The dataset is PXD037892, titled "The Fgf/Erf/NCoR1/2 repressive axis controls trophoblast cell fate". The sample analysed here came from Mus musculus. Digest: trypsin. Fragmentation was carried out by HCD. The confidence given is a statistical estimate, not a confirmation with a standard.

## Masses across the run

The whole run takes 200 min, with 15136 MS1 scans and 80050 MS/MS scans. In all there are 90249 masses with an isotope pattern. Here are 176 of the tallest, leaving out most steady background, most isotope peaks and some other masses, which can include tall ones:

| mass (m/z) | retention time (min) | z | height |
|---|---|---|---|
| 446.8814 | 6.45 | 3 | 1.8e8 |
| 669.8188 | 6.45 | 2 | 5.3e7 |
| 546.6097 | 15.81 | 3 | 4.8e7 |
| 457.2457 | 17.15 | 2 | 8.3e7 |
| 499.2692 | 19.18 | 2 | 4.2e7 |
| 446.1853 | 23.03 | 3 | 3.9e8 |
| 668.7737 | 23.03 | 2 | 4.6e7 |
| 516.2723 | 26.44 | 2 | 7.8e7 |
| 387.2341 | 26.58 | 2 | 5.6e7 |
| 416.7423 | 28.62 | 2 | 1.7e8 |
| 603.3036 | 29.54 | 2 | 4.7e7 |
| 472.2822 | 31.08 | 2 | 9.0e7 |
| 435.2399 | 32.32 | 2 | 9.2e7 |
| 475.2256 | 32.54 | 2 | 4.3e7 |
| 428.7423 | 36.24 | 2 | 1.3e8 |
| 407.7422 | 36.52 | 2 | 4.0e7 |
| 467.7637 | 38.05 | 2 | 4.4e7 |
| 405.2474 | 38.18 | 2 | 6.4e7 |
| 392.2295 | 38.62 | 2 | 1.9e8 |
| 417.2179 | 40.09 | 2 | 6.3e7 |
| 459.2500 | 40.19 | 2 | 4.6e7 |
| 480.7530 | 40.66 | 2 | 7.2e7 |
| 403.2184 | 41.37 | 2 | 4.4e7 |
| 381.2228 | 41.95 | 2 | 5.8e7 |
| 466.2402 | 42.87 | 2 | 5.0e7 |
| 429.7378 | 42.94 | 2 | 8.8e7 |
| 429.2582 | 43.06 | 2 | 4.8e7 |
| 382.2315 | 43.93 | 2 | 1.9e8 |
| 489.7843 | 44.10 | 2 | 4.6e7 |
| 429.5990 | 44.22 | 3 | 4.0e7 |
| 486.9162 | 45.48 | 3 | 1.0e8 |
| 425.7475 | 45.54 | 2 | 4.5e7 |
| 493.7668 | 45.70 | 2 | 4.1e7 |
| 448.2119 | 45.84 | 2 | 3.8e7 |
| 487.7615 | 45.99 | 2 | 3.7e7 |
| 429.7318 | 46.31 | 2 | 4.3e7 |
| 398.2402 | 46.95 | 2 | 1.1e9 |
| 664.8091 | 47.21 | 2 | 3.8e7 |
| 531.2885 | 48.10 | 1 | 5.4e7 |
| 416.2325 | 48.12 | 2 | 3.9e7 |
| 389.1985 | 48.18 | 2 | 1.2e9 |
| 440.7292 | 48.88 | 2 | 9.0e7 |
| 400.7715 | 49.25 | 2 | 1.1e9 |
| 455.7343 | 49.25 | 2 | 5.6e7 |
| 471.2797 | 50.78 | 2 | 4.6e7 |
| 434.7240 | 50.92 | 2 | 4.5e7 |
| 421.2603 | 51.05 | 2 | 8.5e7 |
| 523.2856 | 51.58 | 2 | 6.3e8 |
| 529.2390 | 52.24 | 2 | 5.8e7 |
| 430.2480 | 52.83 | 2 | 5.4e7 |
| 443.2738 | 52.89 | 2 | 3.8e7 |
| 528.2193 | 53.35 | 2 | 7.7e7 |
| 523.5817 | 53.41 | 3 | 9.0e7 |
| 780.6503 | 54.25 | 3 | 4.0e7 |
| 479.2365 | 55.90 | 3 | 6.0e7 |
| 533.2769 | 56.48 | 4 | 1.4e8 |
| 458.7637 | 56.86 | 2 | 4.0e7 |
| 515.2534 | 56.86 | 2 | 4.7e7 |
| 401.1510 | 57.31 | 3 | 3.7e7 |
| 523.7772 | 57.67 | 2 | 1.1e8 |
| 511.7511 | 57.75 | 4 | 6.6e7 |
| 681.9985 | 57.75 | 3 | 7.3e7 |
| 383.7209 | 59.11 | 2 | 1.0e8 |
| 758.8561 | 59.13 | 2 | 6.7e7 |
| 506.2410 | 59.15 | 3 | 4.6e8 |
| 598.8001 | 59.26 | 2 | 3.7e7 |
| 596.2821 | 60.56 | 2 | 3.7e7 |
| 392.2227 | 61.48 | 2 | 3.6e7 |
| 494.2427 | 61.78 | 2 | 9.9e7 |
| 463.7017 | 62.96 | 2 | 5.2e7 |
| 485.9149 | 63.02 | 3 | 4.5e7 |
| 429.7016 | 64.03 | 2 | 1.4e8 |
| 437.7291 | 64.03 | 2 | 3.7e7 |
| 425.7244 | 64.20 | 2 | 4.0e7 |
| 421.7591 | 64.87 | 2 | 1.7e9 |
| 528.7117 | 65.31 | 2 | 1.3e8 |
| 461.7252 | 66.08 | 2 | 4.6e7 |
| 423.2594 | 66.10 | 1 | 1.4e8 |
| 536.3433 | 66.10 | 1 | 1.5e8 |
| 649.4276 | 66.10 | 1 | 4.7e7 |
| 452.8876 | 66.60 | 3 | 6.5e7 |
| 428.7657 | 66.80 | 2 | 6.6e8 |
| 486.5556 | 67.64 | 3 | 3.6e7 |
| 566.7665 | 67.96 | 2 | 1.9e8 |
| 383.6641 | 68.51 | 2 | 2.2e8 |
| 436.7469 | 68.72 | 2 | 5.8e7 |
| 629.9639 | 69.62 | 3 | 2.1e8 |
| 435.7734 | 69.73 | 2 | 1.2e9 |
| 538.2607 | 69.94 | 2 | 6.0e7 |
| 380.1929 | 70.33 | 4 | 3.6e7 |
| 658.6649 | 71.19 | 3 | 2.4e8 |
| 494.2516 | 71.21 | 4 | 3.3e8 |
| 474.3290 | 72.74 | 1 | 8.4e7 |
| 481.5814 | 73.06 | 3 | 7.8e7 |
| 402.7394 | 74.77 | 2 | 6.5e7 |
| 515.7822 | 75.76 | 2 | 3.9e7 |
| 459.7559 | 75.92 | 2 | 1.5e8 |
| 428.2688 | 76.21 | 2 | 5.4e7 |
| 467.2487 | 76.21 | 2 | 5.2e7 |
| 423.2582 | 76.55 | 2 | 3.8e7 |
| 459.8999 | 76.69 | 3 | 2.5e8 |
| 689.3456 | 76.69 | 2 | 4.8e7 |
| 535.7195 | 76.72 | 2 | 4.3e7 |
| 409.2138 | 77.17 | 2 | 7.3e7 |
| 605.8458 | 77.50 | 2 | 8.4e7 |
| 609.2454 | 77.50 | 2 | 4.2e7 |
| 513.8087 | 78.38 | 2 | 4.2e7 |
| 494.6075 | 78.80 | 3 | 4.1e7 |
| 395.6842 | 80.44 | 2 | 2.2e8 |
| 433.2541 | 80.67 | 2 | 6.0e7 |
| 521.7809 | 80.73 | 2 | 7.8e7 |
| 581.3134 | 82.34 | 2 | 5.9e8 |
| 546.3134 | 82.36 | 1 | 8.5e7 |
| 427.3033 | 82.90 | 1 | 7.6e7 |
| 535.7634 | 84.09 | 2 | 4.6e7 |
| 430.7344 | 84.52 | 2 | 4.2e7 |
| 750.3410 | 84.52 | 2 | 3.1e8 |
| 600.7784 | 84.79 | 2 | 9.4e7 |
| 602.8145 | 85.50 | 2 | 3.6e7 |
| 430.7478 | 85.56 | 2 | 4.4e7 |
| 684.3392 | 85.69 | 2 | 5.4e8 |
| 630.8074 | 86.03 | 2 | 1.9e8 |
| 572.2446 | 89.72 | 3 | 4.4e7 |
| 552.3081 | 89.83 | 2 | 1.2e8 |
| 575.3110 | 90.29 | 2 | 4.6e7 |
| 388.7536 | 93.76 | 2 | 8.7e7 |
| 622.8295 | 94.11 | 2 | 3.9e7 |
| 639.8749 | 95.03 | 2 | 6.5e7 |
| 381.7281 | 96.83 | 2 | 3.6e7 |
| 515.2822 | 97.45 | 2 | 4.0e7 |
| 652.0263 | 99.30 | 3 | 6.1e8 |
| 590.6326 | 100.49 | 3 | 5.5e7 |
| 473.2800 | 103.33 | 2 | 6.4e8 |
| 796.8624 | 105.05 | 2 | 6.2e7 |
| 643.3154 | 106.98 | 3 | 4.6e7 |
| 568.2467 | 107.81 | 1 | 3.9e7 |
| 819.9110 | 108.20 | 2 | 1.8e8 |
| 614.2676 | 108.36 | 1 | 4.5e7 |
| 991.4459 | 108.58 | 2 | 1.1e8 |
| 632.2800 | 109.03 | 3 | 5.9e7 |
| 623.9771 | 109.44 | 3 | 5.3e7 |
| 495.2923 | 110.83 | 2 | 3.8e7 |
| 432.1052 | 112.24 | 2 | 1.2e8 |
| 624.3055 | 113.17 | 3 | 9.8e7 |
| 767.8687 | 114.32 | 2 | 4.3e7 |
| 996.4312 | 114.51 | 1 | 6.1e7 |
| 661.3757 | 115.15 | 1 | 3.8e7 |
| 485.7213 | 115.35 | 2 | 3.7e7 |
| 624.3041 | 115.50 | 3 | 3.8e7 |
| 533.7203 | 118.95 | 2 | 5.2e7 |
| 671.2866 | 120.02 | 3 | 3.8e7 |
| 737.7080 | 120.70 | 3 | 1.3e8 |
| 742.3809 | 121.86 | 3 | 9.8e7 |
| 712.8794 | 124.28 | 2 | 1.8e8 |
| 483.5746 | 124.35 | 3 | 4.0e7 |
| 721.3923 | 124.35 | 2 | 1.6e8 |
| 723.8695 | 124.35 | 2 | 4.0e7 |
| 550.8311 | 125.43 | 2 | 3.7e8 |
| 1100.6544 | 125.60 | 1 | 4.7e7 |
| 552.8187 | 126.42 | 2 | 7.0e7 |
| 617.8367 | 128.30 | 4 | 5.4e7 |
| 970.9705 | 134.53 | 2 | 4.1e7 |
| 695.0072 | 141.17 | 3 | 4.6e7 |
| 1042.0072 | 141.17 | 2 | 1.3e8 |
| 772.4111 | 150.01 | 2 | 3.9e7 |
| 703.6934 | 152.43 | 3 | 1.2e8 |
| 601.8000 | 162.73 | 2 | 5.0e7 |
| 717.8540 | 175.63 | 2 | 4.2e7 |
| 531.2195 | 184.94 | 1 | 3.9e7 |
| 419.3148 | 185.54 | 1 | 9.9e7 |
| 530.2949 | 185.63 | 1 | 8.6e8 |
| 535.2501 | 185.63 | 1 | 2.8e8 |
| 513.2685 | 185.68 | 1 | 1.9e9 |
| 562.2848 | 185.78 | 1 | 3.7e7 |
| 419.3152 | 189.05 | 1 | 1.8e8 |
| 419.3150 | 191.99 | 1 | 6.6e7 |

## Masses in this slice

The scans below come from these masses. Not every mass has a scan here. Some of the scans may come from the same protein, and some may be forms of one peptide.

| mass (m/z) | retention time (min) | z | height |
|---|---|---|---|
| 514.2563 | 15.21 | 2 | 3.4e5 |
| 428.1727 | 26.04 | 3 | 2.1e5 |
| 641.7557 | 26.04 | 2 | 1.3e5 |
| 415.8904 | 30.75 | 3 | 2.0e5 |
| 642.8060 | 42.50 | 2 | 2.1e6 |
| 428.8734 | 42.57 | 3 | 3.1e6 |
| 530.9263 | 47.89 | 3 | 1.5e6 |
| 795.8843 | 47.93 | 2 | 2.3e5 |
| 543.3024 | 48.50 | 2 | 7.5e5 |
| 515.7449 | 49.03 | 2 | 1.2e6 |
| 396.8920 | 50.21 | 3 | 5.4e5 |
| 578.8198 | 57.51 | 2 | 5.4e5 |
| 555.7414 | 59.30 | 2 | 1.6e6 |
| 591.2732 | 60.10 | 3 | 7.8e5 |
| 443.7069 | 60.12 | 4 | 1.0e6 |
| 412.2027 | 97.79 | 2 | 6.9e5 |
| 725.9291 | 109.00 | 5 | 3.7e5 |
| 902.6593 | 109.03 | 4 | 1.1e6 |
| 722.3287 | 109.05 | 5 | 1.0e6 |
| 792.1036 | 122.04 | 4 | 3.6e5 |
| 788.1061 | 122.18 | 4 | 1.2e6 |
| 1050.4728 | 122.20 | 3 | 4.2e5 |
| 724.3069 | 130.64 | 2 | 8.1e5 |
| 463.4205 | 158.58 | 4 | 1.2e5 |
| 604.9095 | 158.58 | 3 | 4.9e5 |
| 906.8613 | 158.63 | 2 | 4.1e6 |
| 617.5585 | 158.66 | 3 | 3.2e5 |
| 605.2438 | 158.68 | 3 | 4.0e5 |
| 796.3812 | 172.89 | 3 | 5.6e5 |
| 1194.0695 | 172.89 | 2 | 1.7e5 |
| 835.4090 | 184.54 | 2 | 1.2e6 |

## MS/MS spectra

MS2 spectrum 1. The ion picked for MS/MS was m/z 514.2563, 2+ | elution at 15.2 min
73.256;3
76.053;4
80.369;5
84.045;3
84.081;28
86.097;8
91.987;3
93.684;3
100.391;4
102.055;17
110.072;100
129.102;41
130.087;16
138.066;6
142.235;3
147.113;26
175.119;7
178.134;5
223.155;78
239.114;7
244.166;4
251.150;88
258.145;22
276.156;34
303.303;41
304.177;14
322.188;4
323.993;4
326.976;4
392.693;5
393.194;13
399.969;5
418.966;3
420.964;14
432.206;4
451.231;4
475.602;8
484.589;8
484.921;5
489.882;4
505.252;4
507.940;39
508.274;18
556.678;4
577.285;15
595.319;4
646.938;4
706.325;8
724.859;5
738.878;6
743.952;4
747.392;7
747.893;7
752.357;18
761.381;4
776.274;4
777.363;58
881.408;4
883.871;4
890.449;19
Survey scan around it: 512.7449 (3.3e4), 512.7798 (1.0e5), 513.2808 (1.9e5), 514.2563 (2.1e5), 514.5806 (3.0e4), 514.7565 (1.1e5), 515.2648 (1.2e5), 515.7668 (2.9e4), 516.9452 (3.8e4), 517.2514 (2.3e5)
Identified fragments:
mz,ion
147.113,y1
276.156,y2
577.285,y5
706.325,y6
777.363,y7
890.449,y8
251.150,b2
322.188,b3
451.231,b4
752.357,b7
881.408,b8
129.102,y1-H2O
130.087,y1-NH3
258.145,y2-H2O
304.177,b3-H2O
223.155,a2
505.252,prec-H2O²⁺
84.045,immonium E-H2O
84.081,immonium K-NH3
86.097,immonium L/I
102.055,immonium E
110.072,immonium H
What it could be:
1) HLAETAEEK (99%)
Protein: Neuron navigator 1 (Nav1, Q8CH77)

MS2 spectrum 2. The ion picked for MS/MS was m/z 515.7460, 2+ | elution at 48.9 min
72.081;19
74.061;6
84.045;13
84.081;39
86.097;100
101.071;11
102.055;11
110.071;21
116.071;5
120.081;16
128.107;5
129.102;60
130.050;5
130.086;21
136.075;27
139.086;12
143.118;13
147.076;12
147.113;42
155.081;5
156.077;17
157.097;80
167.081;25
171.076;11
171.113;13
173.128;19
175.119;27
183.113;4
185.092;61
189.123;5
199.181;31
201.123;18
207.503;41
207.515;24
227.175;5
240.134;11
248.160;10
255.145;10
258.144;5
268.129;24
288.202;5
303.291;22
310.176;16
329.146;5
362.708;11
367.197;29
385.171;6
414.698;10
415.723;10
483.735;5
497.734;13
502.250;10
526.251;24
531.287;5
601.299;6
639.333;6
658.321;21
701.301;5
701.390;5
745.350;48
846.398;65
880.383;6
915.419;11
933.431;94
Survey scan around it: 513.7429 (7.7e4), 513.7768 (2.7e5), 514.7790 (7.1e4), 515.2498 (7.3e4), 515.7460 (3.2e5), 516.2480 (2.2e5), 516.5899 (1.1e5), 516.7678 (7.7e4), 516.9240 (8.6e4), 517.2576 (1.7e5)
Identified fragments:
mz,ion
147.113,y1
310.176,y2
367.197,y3
601.299,y5
658.321,y6
745.350,y7
846.398,y8
933.431,y9
185.092,b2
129.102,y1-H2O
130.086,y1-NH3
414.698,y8-H2O²⁺
915.419,y9-H2O
167.081,b2-H2O
268.129,b3-H2O
157.097,a2
258.144,a3
74.061,immonium T
84.081,immonium K-NH3
120.081,immonium F
136.075,immonium Y
What it could be:
1) PSTSGSFGYK (99%)
Protein: Neuron navigator 1 (Nav1, Q8CH77)

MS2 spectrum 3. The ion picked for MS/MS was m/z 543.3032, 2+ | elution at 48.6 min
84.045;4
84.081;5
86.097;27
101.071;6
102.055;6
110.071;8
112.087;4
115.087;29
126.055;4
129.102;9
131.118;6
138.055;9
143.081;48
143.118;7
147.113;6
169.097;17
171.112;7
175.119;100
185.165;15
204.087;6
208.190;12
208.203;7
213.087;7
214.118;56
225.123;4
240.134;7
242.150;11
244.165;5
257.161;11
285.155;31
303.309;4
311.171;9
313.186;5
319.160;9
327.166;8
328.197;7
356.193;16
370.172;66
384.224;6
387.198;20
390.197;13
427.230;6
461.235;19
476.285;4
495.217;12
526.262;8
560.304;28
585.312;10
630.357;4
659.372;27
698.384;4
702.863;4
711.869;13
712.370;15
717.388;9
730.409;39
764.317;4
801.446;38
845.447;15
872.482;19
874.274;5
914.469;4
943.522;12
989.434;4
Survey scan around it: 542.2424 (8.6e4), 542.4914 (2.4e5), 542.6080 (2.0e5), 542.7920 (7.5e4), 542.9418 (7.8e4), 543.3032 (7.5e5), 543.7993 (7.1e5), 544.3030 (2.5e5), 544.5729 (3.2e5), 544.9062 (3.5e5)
Identified fragments:
mz,ion
147.113,y1
319.160,y3
390.197,y4
461.235,y5
560.304,y6
659.372,y7
730.409,y8
801.446,y9
872.482,y10
943.522,y11
143.081,b2
214.118,b3
285.155,b4
356.193,b5
427.230,b6
129.102,y1-H2O
115.087,a2
257.161,a4
328.197,a5
143.118,internal AV-CO
171.112,internal AV
242.150,internal AAV
313.186,internal AAAV
84.081,immonium K-NH3
What it could be:
1) AAAAAAVVAAGDK (99%)
Protein: Poly(U)-binding-splicing factor PUF60 (Puf60, Q3UEB3)

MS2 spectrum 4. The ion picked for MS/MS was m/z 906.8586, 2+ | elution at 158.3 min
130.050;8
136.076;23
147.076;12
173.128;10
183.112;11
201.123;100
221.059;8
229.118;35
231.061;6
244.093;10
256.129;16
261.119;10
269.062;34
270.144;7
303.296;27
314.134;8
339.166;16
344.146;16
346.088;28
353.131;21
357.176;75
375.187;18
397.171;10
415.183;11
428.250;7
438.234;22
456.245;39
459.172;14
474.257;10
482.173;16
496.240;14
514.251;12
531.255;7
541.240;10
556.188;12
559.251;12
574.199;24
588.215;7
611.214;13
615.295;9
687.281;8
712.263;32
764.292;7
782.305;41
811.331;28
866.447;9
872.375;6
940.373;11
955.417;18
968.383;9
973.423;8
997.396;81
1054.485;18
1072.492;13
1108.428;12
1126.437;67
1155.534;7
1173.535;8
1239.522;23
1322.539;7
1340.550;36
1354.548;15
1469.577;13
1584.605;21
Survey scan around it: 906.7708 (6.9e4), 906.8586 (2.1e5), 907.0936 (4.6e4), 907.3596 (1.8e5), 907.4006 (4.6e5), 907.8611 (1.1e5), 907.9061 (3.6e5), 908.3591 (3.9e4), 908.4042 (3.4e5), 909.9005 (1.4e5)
Identified fragments:
mz,ion
353.131,y3
482.173,y4
611.214,y5
712.263,y6
811.331,y7
940.373,y8
997.396,y9
1126.437,y10
1239.522,y11
1354.548,y12
1469.577,y13
1584.605,y14
229.118,b2
344.146,b3
459.172,b4
574.199,b5
687.281,b6
1108.428,y10-H2O
556.188,b5-H2O
201.123,a2
231.061,internal DD
346.088,internal DDD
415.183,internal DLEG
What it could be:
1) DIDDDLEGEVTEEC[Methylthio]GK (99%)
Protein: Poly(U)-binding-splicing factor PUF60 (Puf60, Q3UEB3)

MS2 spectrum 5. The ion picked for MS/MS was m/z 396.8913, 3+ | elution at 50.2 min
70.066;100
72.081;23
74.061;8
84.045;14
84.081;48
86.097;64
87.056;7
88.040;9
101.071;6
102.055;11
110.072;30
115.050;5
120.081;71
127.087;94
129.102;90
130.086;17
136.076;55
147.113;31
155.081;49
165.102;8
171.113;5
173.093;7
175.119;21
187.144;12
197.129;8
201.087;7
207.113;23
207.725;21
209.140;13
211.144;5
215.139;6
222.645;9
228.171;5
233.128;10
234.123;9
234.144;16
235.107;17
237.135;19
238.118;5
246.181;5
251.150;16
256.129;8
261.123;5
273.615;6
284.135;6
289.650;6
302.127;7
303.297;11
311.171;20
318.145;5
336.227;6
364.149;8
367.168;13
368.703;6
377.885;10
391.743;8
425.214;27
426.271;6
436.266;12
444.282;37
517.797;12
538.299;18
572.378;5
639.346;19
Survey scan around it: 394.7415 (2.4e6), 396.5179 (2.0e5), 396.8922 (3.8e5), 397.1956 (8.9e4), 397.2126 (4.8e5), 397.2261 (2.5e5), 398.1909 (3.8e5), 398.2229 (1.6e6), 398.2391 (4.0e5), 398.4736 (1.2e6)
Identified fragments:
mz,ion
147.113,y1
74.061,y1²⁺
234.144,y2
444.282,y4
222.645,y4²⁺
572.378,y5
336.227,y6²⁺
436.266,y8²⁺
517.797,y9²⁺
377.885,y10³⁺
155.081,b2
318.145,b3
129.102,y1-H2O
130.086,y1-NH3
426.271,y4-H2O
391.743,y7-H2O²⁺
127.087,a2
173.093,internal AE-CO
201.087,internal AE
207.113,internal YA-CO
211.144,internal PL
228.171,internal VK
233.128,internal PY-CO
235.107,internal YA
261.123,internal PY
364.149,internal YAE
70.066,immonium P
72.081,immonium V
84.045,immonium E-H2O
84.081,immonium K-NH3
86.097,immonium L/I
102.055,immonium E
136.076,immonium Y
What it could be:
1) GPYAEVKPLSK (99%)
Protein: Neuron navigator 1 (Nav1, Q8CH77)

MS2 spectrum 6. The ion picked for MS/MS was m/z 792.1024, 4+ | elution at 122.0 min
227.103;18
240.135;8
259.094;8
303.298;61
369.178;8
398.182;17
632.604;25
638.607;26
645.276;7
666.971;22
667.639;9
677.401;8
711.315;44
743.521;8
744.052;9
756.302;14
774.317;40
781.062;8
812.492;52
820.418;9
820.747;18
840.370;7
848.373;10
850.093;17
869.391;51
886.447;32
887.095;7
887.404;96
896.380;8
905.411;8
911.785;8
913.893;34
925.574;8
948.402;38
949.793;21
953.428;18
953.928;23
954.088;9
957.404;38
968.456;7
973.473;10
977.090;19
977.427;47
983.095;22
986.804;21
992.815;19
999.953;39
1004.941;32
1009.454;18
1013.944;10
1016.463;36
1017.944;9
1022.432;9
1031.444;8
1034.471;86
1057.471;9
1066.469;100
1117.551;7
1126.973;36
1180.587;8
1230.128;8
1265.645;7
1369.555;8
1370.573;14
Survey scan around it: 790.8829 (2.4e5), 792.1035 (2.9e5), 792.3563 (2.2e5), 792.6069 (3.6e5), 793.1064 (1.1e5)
Identified fragments:
mz,ion
953.428,y16²⁺
1017.944,y17²⁺
1066.469,y18²⁺
711.315,y18³⁺
645.276,b5
774.317,b6
887.404,b7
1034.471,b8
954.088,b23³⁺
983.095,b24³⁺
1057.471,y18-H2O²⁺
240.135,b2-H2O
369.178,b3-H2O
756.302,b6-H2O
869.391,b7-H2O
1016.463,b8-H2O
953.928,y16²⁺+i
What it could be:
1) EKEEEELFPESERPEM[Oxidation]LSEQEHMSIS (55%)
2) EKEEEELFPESERPEMLSEQEHM[Oxidation]SIS (35%)
3) something unlisted (10%)
Protein: Poly(U)-binding-splicing factor PUF60 (Puf60, Q3UEB3)

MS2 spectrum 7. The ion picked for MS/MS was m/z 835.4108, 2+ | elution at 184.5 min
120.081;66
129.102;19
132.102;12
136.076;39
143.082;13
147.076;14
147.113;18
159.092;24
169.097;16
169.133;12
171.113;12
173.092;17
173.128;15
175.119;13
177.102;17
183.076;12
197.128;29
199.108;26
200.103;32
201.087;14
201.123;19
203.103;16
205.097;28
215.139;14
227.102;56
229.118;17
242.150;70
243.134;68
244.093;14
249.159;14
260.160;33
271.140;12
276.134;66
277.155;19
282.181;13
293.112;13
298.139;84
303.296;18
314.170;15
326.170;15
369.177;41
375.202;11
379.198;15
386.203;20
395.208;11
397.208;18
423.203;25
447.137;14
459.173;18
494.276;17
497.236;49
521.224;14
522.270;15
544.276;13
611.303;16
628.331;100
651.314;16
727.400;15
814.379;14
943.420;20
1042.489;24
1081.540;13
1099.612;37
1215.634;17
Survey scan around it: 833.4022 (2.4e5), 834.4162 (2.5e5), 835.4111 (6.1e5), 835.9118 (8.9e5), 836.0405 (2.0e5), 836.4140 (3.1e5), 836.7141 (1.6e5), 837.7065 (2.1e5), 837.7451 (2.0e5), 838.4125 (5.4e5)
Identified fragments:
mz,ion
132.102,y1
260.160,y2
628.331,y6
727.400,y7
205.097,b2
276.134,b3
423.203,b4
522.270,b5
651.314,b6
814.379,b7
943.420,b8
1042.489,b9
242.150,y2-H2O
243.134,y2-NH3
314.170,y3-NH3
611.303,y6-NH3
177.102,a2
395.208,a4
494.276,a5
271.140,internal AAQ
298.139,internal PEA
326.170,internal EVP
369.177,internal PEAA
397.208,internal VPEA
497.236,internal PEAAQ
521.224,internal VEYE
120.081,immonium F
136.076,immonium Y
What it could be:
1) GFAFVEYEVPEAAQL (99%)
Protein: Poly(U)-binding-splicing factor PUF60 (Puf60, Q3UEB3)

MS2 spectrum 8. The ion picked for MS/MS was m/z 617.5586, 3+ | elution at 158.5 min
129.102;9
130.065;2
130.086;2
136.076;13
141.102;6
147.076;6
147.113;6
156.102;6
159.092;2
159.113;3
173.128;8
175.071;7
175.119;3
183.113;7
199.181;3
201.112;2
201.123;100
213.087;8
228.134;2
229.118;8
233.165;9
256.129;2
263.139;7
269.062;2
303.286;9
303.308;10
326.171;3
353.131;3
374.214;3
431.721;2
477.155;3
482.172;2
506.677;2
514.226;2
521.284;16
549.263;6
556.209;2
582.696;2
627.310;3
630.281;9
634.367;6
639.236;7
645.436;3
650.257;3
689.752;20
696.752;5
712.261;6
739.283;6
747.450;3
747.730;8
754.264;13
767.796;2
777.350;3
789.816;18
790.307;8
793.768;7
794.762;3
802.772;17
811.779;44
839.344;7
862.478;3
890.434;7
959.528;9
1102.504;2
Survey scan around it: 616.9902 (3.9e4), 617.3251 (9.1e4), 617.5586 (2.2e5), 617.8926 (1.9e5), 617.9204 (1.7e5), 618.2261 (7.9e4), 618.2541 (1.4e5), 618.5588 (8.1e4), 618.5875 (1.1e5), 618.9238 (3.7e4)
Compared with scan 4, this peptide measures about 37.95 Da heavier. The peaks in common include that scan's b2, y3, y4 and y6.
Identified fragments:
mz,ion
147.113,y1
353.131,y3
482.172,y4
712.261,y6
582.696,y10²⁺
639.236,y11²⁺
696.752,y12²⁺
754.264,y13²⁺
811.779,y14²⁺
229.118,b2
129.102,y1-H2O
130.086,y1-NH3
802.772,y14-H2O²⁺
201.123,a2
What it could be:
1) DIDDDLEGEVTEEC[Methylthio]GK with a calcium ion in place of two protons (+37.947 Da); the site is not settled (90%)
Protein: Poly(U)-binding-splicing factor PUF60 (Puf60, Q3UEB3)

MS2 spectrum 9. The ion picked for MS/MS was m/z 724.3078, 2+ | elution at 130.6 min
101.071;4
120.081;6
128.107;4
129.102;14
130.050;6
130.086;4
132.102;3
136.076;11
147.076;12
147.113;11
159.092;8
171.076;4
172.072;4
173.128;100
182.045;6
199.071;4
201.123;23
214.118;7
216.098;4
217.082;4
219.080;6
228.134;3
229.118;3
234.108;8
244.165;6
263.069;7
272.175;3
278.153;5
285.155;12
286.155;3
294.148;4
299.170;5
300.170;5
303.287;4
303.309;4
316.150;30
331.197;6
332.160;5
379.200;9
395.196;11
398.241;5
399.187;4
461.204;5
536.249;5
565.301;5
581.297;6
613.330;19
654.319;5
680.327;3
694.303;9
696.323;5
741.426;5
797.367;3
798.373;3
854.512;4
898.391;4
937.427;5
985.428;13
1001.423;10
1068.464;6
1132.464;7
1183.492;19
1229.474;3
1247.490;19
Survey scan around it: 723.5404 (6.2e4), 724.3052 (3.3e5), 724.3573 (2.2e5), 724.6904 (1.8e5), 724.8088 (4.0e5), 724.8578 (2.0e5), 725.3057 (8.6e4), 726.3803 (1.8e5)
Identified fragments:
mz,ion
147.113,y1
278.153,y2
379.200,y3
565.301,y5
680.327,y6
898.391,y7
985.428,y8
1132.464,y9
1247.490,y10
201.123,b2
316.150,b3
129.102,y1-H2O
130.086,y1-NH3
1068.464,y9-CH4SO
1183.492,y10-CH4SO
1229.474,y10-H2O
399.187,b4-CH4SO
173.128,a2
229.118,internal ID
263.069,internal DM[Oxidation]
159.092,immonium W
What it could be:
1) SIDM[Oxidation]SW[Dioxidation]DSVTMK (80%)
2) SIDMSW[Dioxidation]DSVTM[Oxidation]K (5%)
Protein: Poly(U)-binding-splicing factor PUF60 (Puf60, Q3UEB3)

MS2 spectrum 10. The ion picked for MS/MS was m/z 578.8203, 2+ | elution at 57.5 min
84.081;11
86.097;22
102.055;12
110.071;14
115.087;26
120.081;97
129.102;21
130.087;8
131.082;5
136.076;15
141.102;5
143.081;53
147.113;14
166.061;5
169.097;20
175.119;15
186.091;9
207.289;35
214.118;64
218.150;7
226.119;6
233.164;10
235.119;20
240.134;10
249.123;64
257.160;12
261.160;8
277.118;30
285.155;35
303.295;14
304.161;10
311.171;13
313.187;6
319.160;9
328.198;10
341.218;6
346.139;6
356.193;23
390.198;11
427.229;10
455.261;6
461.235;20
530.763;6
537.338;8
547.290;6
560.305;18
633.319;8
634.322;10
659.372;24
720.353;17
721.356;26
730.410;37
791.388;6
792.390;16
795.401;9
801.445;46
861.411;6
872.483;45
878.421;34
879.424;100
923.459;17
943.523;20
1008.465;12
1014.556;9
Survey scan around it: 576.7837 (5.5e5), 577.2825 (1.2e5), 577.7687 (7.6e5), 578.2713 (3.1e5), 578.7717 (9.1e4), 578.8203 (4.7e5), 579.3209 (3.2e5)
Compared with scan 3, the neutral mass is about 71.03 Da heavier. The peaks in common include scan 3's y4, y5, y6, y7, y8, y9, y10 and y11.
Identified fragments:
mz,ion
147.113,y1
319.160,y3
390.198,y4
461.235,y5
560.305,y6
659.372,y7
730.410,y8
801.445,y9
872.483,y10
943.523,y11
1014.556,y12
143.081,b2
214.118,b3
285.155,b4
356.193,b5
427.229,b6
129.102,y1-H2O
130.087,y1-NH3
115.087,a2
257.160,a4
328.198,a5
313.187,internal AAAV
341.218,internal AAVV
84.081,immonium K-NH3
What it could be:
1) AAAAAAAVVAAGDK (99%)
Protein: Poly(U)-binding-splicing factor PUF60 (Puf60, Q3UEB3)

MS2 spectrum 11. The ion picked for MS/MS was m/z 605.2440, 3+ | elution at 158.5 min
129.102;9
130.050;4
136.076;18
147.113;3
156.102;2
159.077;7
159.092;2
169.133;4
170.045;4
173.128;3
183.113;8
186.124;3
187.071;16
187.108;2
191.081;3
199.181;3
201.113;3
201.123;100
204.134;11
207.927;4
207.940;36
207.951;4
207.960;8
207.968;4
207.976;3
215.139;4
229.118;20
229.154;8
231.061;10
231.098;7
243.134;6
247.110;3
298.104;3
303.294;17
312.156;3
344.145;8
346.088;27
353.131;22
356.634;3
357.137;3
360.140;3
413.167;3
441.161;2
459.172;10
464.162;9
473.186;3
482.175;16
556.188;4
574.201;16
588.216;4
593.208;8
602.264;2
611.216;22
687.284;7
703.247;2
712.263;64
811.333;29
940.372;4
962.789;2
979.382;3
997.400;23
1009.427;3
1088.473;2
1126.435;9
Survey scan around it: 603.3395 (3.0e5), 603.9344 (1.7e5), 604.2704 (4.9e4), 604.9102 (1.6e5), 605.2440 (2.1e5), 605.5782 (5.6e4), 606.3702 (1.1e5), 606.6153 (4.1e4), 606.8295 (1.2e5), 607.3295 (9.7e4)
Identified fragments:
mz,ion
147.113,y1
204.134,y2
353.131,y3
482.175,y4
611.216,y5
712.263,y6
356.634,y6²⁺
811.333,y7
940.372,y8
997.400,y9
1126.435,y10
229.118,b2
344.145,b3
459.172,b4
574.201,b5
687.284,b6
129.102,y1-H2O
186.124,y2-H2O
187.108,y2-NH3
464.162,y4-H2O
593.208,y5-H2O
979.382,y9-H2O
441.161,b4-H2O
556.188,b5-H2O
201.123,a2
159.077,internal EG-CO
187.071,internal EG
215.139,internal LE-CO
231.061,internal DD
231.098,internal TE
243.134,internal LE
346.088,internal DDD
360.140,internal TEE
473.186,internal DDLE
357.137,y6²⁺+i
What it could be:
1) DIDDDLEGEVTEEC[Methylthio]GK at M+1 (99%)
Protein: Poly(U)-binding-splicing factor PUF60 (Puf60, Q3UEB3)

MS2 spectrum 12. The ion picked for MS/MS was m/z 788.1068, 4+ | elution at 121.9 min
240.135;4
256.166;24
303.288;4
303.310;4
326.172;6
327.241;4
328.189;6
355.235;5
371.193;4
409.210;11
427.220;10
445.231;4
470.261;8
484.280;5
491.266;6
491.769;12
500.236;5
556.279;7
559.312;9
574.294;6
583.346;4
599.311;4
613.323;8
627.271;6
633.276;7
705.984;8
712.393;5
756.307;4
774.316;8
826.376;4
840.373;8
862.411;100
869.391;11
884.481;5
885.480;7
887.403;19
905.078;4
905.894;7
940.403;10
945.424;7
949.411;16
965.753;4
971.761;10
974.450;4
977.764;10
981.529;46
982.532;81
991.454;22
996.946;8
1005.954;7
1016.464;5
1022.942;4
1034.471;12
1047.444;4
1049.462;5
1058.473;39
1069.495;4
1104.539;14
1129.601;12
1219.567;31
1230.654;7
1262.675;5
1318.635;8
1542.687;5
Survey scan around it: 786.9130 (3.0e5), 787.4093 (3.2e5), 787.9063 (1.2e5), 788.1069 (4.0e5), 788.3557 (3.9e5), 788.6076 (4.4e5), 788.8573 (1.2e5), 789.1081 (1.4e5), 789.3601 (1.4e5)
Identified fragments:
mz,ion
1047.444,y9
945.424,y16²⁺
1058.473,y18²⁺
705.984,y18³⁺
774.316,b6
887.403,b7
1034.471,b8
905.078,b22³⁺
977.764,b24³⁺
1049.462,y18-H2O²⁺
240.135,b2-H2O
756.307,b6-H2O
869.391,b7-H2O
1016.464,b8-H2O
What it could be:
1) EKEEEELFPESERPEMLSEQEHMSIS (90%)
Protein: Poly(U)-binding-splicing factor PUF60 (Puf60, Q3UEB3)

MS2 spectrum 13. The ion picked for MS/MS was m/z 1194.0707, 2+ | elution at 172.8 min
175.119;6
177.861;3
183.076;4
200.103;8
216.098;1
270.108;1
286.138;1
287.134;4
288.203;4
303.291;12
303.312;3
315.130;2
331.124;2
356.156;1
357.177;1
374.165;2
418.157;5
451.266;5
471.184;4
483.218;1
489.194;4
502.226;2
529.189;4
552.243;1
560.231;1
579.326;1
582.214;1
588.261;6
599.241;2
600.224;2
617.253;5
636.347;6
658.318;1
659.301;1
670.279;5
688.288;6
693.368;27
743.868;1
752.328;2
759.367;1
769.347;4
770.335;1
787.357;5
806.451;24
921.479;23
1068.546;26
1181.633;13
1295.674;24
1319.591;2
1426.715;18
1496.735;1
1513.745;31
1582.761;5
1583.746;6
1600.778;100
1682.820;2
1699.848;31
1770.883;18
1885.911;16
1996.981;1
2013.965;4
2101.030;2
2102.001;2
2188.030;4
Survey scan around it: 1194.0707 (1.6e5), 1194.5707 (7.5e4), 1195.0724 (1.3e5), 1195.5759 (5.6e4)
Identified fragments:
mz,ion
175.119,y1
288.203,y2
451.266,y3
579.326,y4
636.347,y5
693.368,y6
806.451,y7
921.479,y8
1068.546,y9
1181.633,y10
1295.674,y11
1426.715,y12
1513.745,y13
1600.778,y14
1699.848,y15
1770.883,y16
1885.911,y17
2013.965,y18
2188.030,y20
200.103,b2
287.134,b3
374.165,b4
502.226,b5
617.253,b6
688.288,b7
787.357,b8
1319.591,b13
1582.761,y14-H2O
1583.746,y14-NH3
1682.820,y15-NH3
183.076,b2-NH3
270.108,b3-NH3
356.156,b4-H2O
599.241,b6-H2O
600.224,b6-NH3
670.279,b7-H2O
769.347,b8-H2O
770.335,b8-NH3
759.367,a8
216.098,internal QS
286.138,internal DAV
315.130,internal QDA
331.124,internal SQD
418.157,internal SSQD
What it could be:
1) AQSSQDAVSSMNLFDLGGQYLR (99%)
Protein: Poly(U)-binding-splicing factor PUF60 (Puf60, Q3UEB3)

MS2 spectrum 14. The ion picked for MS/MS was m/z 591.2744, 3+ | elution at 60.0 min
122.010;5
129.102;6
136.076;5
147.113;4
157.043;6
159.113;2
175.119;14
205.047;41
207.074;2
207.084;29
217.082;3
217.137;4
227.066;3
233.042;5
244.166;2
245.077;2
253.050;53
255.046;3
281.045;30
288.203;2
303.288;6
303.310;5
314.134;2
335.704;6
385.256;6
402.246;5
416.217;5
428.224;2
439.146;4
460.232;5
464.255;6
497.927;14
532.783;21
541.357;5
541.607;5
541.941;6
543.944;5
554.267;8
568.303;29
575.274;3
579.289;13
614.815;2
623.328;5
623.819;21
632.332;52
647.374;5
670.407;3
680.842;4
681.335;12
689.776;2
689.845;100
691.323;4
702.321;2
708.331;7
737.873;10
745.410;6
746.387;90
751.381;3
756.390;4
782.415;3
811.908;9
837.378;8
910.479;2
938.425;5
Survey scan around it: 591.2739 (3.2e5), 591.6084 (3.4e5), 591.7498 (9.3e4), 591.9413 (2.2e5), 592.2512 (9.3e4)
Identified fragments:
mz,ion
175.119,y1
288.203,y2
385.256,y3
541.357,y4
670.407,y5
335.704,y5²⁺
464.255,y7²⁺
532.783,y8²⁺
568.303,y9²⁺
632.332,y10²⁺
689.845,y11²⁺
460.232,y11³⁺
746.387,y12²⁺
497.927,y12³⁺
811.908,y13²⁺
541.607,y13³⁺
281.045,b2
782.415,y6-NH3
910.479,y7-NH3
623.328,y10-H2O²⁺
623.819,y10-NH3²⁺
680.842,y11-H2O²⁺
681.335,y11-NH3²⁺
737.873,y12-NH3²⁺
122.010,a1
253.050,a2
541.941,y13³⁺+i
What it could be:
1) C[Methylthio]MIDQAHQEERPIR (99%)
Protein: Eukaryotic translation initiation factor 3 subunit K (Eif3k, Q9DBZ5)

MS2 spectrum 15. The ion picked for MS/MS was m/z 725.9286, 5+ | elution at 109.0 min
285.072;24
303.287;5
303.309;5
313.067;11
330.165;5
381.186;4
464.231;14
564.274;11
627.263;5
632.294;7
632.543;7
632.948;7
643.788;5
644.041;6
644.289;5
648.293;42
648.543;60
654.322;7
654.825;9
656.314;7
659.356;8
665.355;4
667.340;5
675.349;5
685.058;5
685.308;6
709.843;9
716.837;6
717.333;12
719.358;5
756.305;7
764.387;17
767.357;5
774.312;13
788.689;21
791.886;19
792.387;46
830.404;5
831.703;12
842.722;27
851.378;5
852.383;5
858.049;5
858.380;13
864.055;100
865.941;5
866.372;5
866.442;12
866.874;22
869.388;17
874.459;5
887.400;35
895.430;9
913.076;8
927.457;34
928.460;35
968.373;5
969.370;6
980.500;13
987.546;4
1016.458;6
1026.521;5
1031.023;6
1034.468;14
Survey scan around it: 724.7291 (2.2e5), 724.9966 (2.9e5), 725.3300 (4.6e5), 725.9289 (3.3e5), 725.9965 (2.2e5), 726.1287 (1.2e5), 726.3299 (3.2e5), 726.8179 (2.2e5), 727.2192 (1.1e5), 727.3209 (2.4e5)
Identified fragments:
mz,ion
564.274,y6
764.387,y8
895.430,y9
788.689,y21³⁺
831.703,y22³⁺
864.055,y23³⁺
913.076,y24³⁺
648.293,y28⁵⁺
774.312,b6
887.400,b7
1034.468,b8
627.263,b5-H2O
756.305,b6-H2O
869.388,b7-H2O
1016.458,b8-H2O
330.165,internal LSE
What it could be:
1) EKEEEELFPESERPEM[Oxidation]LSEQEHMSISGSSAR at M+2 (75%)
2) EKEEEELFPESERPEMLSEQEHM[Oxidation]SISGSSAR at M+2 (5%)
3) something unlisted (20%)
Protein: Poly(U)-binding-splicing factor PUF60 (Puf60, Q3UEB3)

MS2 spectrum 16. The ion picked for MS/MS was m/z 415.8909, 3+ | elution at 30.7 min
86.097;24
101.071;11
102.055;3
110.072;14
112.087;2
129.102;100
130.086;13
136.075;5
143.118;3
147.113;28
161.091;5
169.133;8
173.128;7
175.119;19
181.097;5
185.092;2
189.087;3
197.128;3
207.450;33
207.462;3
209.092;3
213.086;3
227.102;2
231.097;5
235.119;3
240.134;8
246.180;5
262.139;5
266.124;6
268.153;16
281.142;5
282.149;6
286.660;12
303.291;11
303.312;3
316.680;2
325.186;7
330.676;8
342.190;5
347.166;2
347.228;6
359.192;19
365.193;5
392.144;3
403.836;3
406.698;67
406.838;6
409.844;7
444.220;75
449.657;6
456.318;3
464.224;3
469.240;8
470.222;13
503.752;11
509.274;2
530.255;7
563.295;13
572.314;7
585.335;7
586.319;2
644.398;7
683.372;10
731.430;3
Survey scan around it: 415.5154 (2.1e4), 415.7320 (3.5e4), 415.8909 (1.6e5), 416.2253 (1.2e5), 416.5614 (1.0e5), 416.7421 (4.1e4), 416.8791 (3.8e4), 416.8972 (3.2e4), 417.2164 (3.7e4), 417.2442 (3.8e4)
Identified fragments:
mz,ion
147.113,y1
262.139,y2
359.192,y3
586.319,y5
683.372,y6
342.190,y6²⁺
464.224,b4
563.295,b5
282.149,b5²⁺
330.676,b6²⁺
129.102,y1-H2O
130.086,y1-NH3
469.240,y4-H2O
470.222,y4-NH3
181.097,b2-H2O
325.186,internal QVP
365.193,internal HQV
101.071,immonium Q
110.072,immonium H
What it could be:
1) TPHQVPVQPDK (99%)
Protein: Pre-mRNA cleavage complex 2 protein Pcf11 (Pcf11, G3X9Z4)

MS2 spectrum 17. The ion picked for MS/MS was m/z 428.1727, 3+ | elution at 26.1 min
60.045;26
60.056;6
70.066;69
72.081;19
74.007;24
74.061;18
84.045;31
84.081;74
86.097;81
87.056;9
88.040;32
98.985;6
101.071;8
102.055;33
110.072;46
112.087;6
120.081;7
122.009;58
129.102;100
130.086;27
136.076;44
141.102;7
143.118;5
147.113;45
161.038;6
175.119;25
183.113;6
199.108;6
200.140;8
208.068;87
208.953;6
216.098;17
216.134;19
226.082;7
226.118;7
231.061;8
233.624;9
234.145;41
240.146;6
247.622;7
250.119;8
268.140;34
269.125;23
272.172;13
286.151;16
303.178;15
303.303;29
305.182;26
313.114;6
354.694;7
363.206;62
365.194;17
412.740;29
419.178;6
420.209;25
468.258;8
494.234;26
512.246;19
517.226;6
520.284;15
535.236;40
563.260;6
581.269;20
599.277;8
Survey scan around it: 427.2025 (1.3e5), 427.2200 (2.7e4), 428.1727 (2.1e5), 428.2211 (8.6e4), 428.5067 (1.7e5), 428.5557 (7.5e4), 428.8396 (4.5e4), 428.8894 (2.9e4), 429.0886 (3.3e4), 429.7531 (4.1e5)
Identified fragments:
mz,ion
147.113,y1
74.061,y1²⁺
234.145,y2
305.182,y3
420.209,y4
535.236,y5
286.151,b2
512.246,b4
599.277,b5
129.102,y1-H2O
130.086,y1-NH3
216.134,y2-H2O
517.226,y5-H2O
268.140,b2-H2O
269.125,b2-NH3
365.194,b3-H2O
494.234,b4-H2O
247.622,b4-H2O²⁺
581.269,b5-H2O
102.055,a1
60.045,immonium S
70.066,immonium P
84.045,immonium E-H2O
84.081,immonium K-NH3
88.040,immonium D
112.087,immonium R-NH3
What it could be:
1) ERPESC[Methylthio]DDASK (99%)
Protein: Neuron navigator 1 (Nav1, Q8CH77)

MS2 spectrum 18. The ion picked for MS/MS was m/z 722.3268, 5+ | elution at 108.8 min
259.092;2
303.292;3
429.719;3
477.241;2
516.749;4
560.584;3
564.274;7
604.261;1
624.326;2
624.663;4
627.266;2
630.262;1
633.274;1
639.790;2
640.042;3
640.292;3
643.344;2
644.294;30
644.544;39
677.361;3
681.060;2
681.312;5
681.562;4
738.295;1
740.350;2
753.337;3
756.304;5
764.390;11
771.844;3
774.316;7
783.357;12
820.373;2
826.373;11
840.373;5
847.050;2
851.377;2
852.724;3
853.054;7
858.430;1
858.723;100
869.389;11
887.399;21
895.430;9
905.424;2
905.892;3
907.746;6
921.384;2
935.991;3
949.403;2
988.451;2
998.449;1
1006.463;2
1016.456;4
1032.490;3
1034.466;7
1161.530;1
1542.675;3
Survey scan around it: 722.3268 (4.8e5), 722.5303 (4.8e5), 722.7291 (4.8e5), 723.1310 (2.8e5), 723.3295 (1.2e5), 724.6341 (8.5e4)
Relative to scan 12, this peptide measures about 458.20 Da heavier. Shared peaks include scan 12's b6, b7 and b8. Shifted by that mass, divided by the ion's charge: scan 12's y18³⁺ to 858.723 (y23³⁺ here).
Identified fragments:
mz,ion
477.241,y5
564.274,y6
677.361,y7
764.390,y8
895.430,y9
1032.490,y10
516.749,y10²⁺
1161.530,y11
753.337,y14²⁺
988.451,y18²⁺
783.357,y21³⁺
826.373,y22³⁺
858.723,y23³⁺
907.746,y24³⁺
774.316,b6
887.399,b7
1034.466,b8
627.266,b5-H2O
756.304,b6-H2O
869.389,b7-H2O
1016.456,b8-H2O
259.092,internal EE
What it could be:
1) EKEEEELFPESERPEMLSEQEHMSISGSSAR (90%)
Protein: Poly(U)-binding-splicing factor PUF60 (Puf60, Q3UEB3)

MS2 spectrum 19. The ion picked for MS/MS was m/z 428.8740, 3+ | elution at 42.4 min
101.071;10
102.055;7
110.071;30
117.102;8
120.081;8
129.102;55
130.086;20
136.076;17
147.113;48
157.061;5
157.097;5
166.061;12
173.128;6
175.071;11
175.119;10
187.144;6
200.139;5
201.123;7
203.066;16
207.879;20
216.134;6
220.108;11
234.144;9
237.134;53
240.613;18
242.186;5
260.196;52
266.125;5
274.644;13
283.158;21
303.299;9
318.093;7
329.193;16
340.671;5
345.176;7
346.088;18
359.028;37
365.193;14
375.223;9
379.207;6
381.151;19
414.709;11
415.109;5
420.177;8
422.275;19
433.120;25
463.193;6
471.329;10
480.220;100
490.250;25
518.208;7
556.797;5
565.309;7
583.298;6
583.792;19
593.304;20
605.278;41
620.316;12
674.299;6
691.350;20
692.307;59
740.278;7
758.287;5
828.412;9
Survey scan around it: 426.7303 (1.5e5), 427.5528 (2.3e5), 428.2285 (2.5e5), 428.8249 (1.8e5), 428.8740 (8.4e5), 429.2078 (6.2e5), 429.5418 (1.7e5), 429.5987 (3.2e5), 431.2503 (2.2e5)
Identified fragments:
mz,ion
147.113,y1
260.196,y2
375.223,y3
490.250,y4
605.278,y5
692.307,y6
237.134,b2
365.193,b3
480.220,b4
240.613,b4²⁺
593.304,b5
340.671,b6²⁺
129.102,y1-H2O
130.086,y1-NH3
242.186,y2-H2O
674.299,y6-H2O
463.193,b4-NH3
565.309,a5
173.128,internal LS-CO
175.071,internal SD-CO
201.123,internal LS
203.066,internal SD
266.125,internal HQ
318.093,internal SDD
346.088,internal DDD
381.151,internal HQD
433.120,internal SDDD
101.071,immonium Q
110.071,immonium H
What it could be:
1) VHQDLSDDDIK (99%)
Protein: Poly(U)-binding-splicing factor PUF60 (Puf60, Q3UEB3)

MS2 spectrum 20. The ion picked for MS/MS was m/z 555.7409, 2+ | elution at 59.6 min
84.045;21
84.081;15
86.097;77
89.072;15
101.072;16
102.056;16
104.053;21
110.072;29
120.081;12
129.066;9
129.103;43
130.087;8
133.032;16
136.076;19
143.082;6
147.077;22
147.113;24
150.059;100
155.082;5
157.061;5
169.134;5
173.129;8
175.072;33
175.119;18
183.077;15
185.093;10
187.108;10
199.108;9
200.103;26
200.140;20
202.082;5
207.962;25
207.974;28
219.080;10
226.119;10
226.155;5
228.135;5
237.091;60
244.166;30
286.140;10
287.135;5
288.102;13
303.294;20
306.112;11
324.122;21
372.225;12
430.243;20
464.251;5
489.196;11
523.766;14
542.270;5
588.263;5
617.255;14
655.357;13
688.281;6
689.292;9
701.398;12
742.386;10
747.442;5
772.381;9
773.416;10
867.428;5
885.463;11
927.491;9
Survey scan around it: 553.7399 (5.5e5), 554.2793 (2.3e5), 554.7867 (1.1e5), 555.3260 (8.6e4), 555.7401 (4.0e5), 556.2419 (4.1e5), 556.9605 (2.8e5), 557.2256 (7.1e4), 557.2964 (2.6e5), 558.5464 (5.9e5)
Compared with scan 13, the neutral mass is about 1276.66 Da lighter. Recurring here: scan 13's b2, b3 and b6. Moved by the same mass: scan 13's y12 to 150.059 (y1 here), y13 to 237.091 (y2 here), y14 to 324.122 (y3 here).
Identified fragments:
mz,ion
150.059,y1
237.091,y2
324.122,y3
200.103,b2
287.135,b3
617.255,b6
219.080,y2-H2O
306.112,y3-H2O
183.077,b2-NH3
286.140,internal DAV
84.045,immonium Q-NH3
101.072,immonium Q
104.053,immonium M
What it could be:
1) AQSSQDAVSSM (99%)
Protein: Poly(U)-binding-splicing factor PUF60 (Puf60, Q3UEB3)

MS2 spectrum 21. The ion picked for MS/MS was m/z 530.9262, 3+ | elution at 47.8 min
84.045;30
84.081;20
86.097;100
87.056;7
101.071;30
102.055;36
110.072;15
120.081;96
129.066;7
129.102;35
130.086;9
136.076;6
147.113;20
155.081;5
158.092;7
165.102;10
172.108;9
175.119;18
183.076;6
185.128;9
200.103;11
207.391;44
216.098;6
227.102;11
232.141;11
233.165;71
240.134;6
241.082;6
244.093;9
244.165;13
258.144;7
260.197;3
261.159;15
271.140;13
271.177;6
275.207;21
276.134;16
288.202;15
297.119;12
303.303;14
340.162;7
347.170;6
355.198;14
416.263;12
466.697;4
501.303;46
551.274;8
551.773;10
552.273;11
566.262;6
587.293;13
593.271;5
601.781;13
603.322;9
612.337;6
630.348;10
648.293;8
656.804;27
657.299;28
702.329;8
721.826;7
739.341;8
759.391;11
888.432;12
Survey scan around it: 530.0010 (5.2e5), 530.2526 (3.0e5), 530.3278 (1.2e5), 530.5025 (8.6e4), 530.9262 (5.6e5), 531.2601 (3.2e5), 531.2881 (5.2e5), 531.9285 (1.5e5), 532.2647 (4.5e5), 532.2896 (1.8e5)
Identified fragments:
mz,ion
147.113,y1
275.207,y2
501.303,y4
630.348,y5
759.391,y6
888.432,y7
566.262,y9²⁺
601.781,y10²⁺
739.341,y12²⁺
261.159,b2
129.102,y1-H2O
130.086,y1-NH3
612.337,y5-H2O
593.271,y10-NH3²⁺
656.804,y11-H2O²⁺
657.299,y11-NH3²⁺
233.165,a2
172.108,internal QA-CO
200.103,internal QA
216.098,internal NE-CO
227.102,internal EP
240.134,internal EK-H2O
244.093,internal NE
258.144,internal EK
276.134,internal FQ
347.170,internal FQA
355.198,internal PEK
84.045,immonium E-H2O
84.081,immonium K-NH3
86.097,immonium L/I
87.056,immonium N
101.071,immonium Q
102.055,immonium E
120.081,immonium F
What it could be:
1) LFQANEEEEPEKK (99%)
Protein: Neuron navigator 1 (Nav1, Q8CH77)

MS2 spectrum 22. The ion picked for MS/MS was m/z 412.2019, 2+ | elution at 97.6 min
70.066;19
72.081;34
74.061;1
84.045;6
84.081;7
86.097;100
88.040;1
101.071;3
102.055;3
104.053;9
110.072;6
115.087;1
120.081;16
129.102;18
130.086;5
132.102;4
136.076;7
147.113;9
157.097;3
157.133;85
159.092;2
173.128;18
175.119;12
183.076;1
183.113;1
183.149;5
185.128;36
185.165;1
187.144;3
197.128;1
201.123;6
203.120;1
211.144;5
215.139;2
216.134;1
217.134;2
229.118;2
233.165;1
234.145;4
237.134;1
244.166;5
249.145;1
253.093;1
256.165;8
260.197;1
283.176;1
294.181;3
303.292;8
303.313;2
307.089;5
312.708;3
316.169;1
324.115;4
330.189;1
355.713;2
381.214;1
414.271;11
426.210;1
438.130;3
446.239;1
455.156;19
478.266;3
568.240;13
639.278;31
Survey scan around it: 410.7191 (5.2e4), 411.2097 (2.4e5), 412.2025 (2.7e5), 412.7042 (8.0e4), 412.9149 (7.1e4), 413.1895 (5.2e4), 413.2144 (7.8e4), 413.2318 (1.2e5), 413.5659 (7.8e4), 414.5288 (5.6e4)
Identified fragments:
mz,ion
175.119,y1
324.115,y2
455.156,y3
568.240,y4
639.278,y5
185.128,b2
256.165,b3
307.089,y2-NH3
438.130,y3-NH3
157.133,a2
316.169,internal AIM
86.097,immonium L/I
104.053,immonium M
What it could be:
1) ALAIMC[Methylthio]R (95%)
Protein: Poly(U)-binding-splicing factor PUF60 (Puf60, Q3UEB3)

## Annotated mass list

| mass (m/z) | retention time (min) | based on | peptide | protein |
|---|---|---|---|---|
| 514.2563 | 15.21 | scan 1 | HLAETAEEK | Nav1 |
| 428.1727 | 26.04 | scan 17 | ERPESC[Methylthio]DDASK | Nav1 |
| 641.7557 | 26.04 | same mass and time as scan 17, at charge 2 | ERPESC[Methylthio]DDASK | Nav1 |
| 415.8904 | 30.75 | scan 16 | TPHQVPVQPDK | Pcf11 |
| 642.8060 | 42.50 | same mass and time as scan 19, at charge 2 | VHQDLSDDDIK | Puf60 |
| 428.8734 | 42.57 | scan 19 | VHQDLSDDDIK | Puf60 |
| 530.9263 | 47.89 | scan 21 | LFQANEEEEPEKK | Nav1 |
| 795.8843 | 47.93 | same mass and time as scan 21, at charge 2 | LFQANEEEEPEKK | Nav1 |
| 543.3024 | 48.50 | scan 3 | AAAAAAVVAAGDK | Puf60 |
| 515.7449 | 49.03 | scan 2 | PSTSGSFGYK | Nav1 |
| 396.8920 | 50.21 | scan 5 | GPYAEVKPLSK | Nav1 |
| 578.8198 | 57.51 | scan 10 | AAAAAAAVVAAGDK | Puf60 |
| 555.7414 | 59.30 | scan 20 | AQSSQDAVSSM | Puf60 |
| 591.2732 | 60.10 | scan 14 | C[Methylthio]MIDQAHQEERPIR | Eif3k |
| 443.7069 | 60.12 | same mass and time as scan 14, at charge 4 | C[Methylthio]MIDQAHQEERPIR | Eif3k |
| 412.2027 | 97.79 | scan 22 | ALAIMC[Methylthio]R | Puf60 |
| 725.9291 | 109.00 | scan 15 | EKEEEELFPESERPEM[Oxidation]LSEQEHMSISGSSAR at M+2 (site uncertain) | Puf60 |
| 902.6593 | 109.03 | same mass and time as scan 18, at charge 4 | EKEEEELFPESERPEMLSEQEHMSISGSSAR | Puf60 |
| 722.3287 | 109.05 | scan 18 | EKEEEELFPESERPEMLSEQEHMSISGSSAR | Puf60 |
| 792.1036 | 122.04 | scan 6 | EKEEEELFPESERPEM[Oxidation]LSEQEHMSIS (site uncertain) | Puf60 |
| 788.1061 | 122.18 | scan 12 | EKEEEELFPESERPEMLSEQEHMSIS | Puf60 |
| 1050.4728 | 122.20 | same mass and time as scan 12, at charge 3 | EKEEEELFPESERPEMLSEQEHMSIS | Puf60 |
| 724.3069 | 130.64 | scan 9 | SIDM[Oxidation]SW[Dioxidation]DSVTMK (site uncertain) | Puf60 |
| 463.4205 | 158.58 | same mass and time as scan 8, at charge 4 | DIDDDLEGEVTEEC[Methylthio]GK plus a calcium ion in place of two protons (+37.947 Da), site not determined | Puf60 |
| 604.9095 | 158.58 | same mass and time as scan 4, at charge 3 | DIDDDLEGEVTEEC[Methylthio]GK | Puf60 |
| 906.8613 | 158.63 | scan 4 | DIDDDLEGEVTEEC[Methylthio]GK | Puf60 |
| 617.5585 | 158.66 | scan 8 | DIDDDLEGEVTEEC[Methylthio]GK plus a calcium ion in place of two protons (+37.947 Da), site not determined | Puf60 |
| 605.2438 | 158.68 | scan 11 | DIDDDLEGEVTEEC[Methylthio]GK at M+1 | Puf60 |
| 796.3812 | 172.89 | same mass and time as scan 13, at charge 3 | AQSSQDAVSSMNLFDLGGQYLR | Puf60 |
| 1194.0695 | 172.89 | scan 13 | AQSSQDAVSSMNLFDLGGQYLR | Puf60 |
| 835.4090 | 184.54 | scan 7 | GFAFVEYEVPEAAQL | Puf60 |

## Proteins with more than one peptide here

- Scans 1, 2, 5, 17 and 21: 5 peptides of Neuron navigator 1 (Nav1, Q8CH77). These scans cover residues 180-190, 506-516, 602-611, 1125-1133 and 1291-1303 of its 1875 residues.
- Scans 3, 4, 6, 7, 8, 9, 10, 11, 12, 13, 15, 18, 19, 20 and 22: 11 peptides of Poly(U)-binding-splicing factor PUF60 (Puf60, Q3UEB3). These scans cover residues 24-37, 129-135, 162-173, 176-190, 238-248, 282-303, 423-453 and 479-494 of its 564 residues.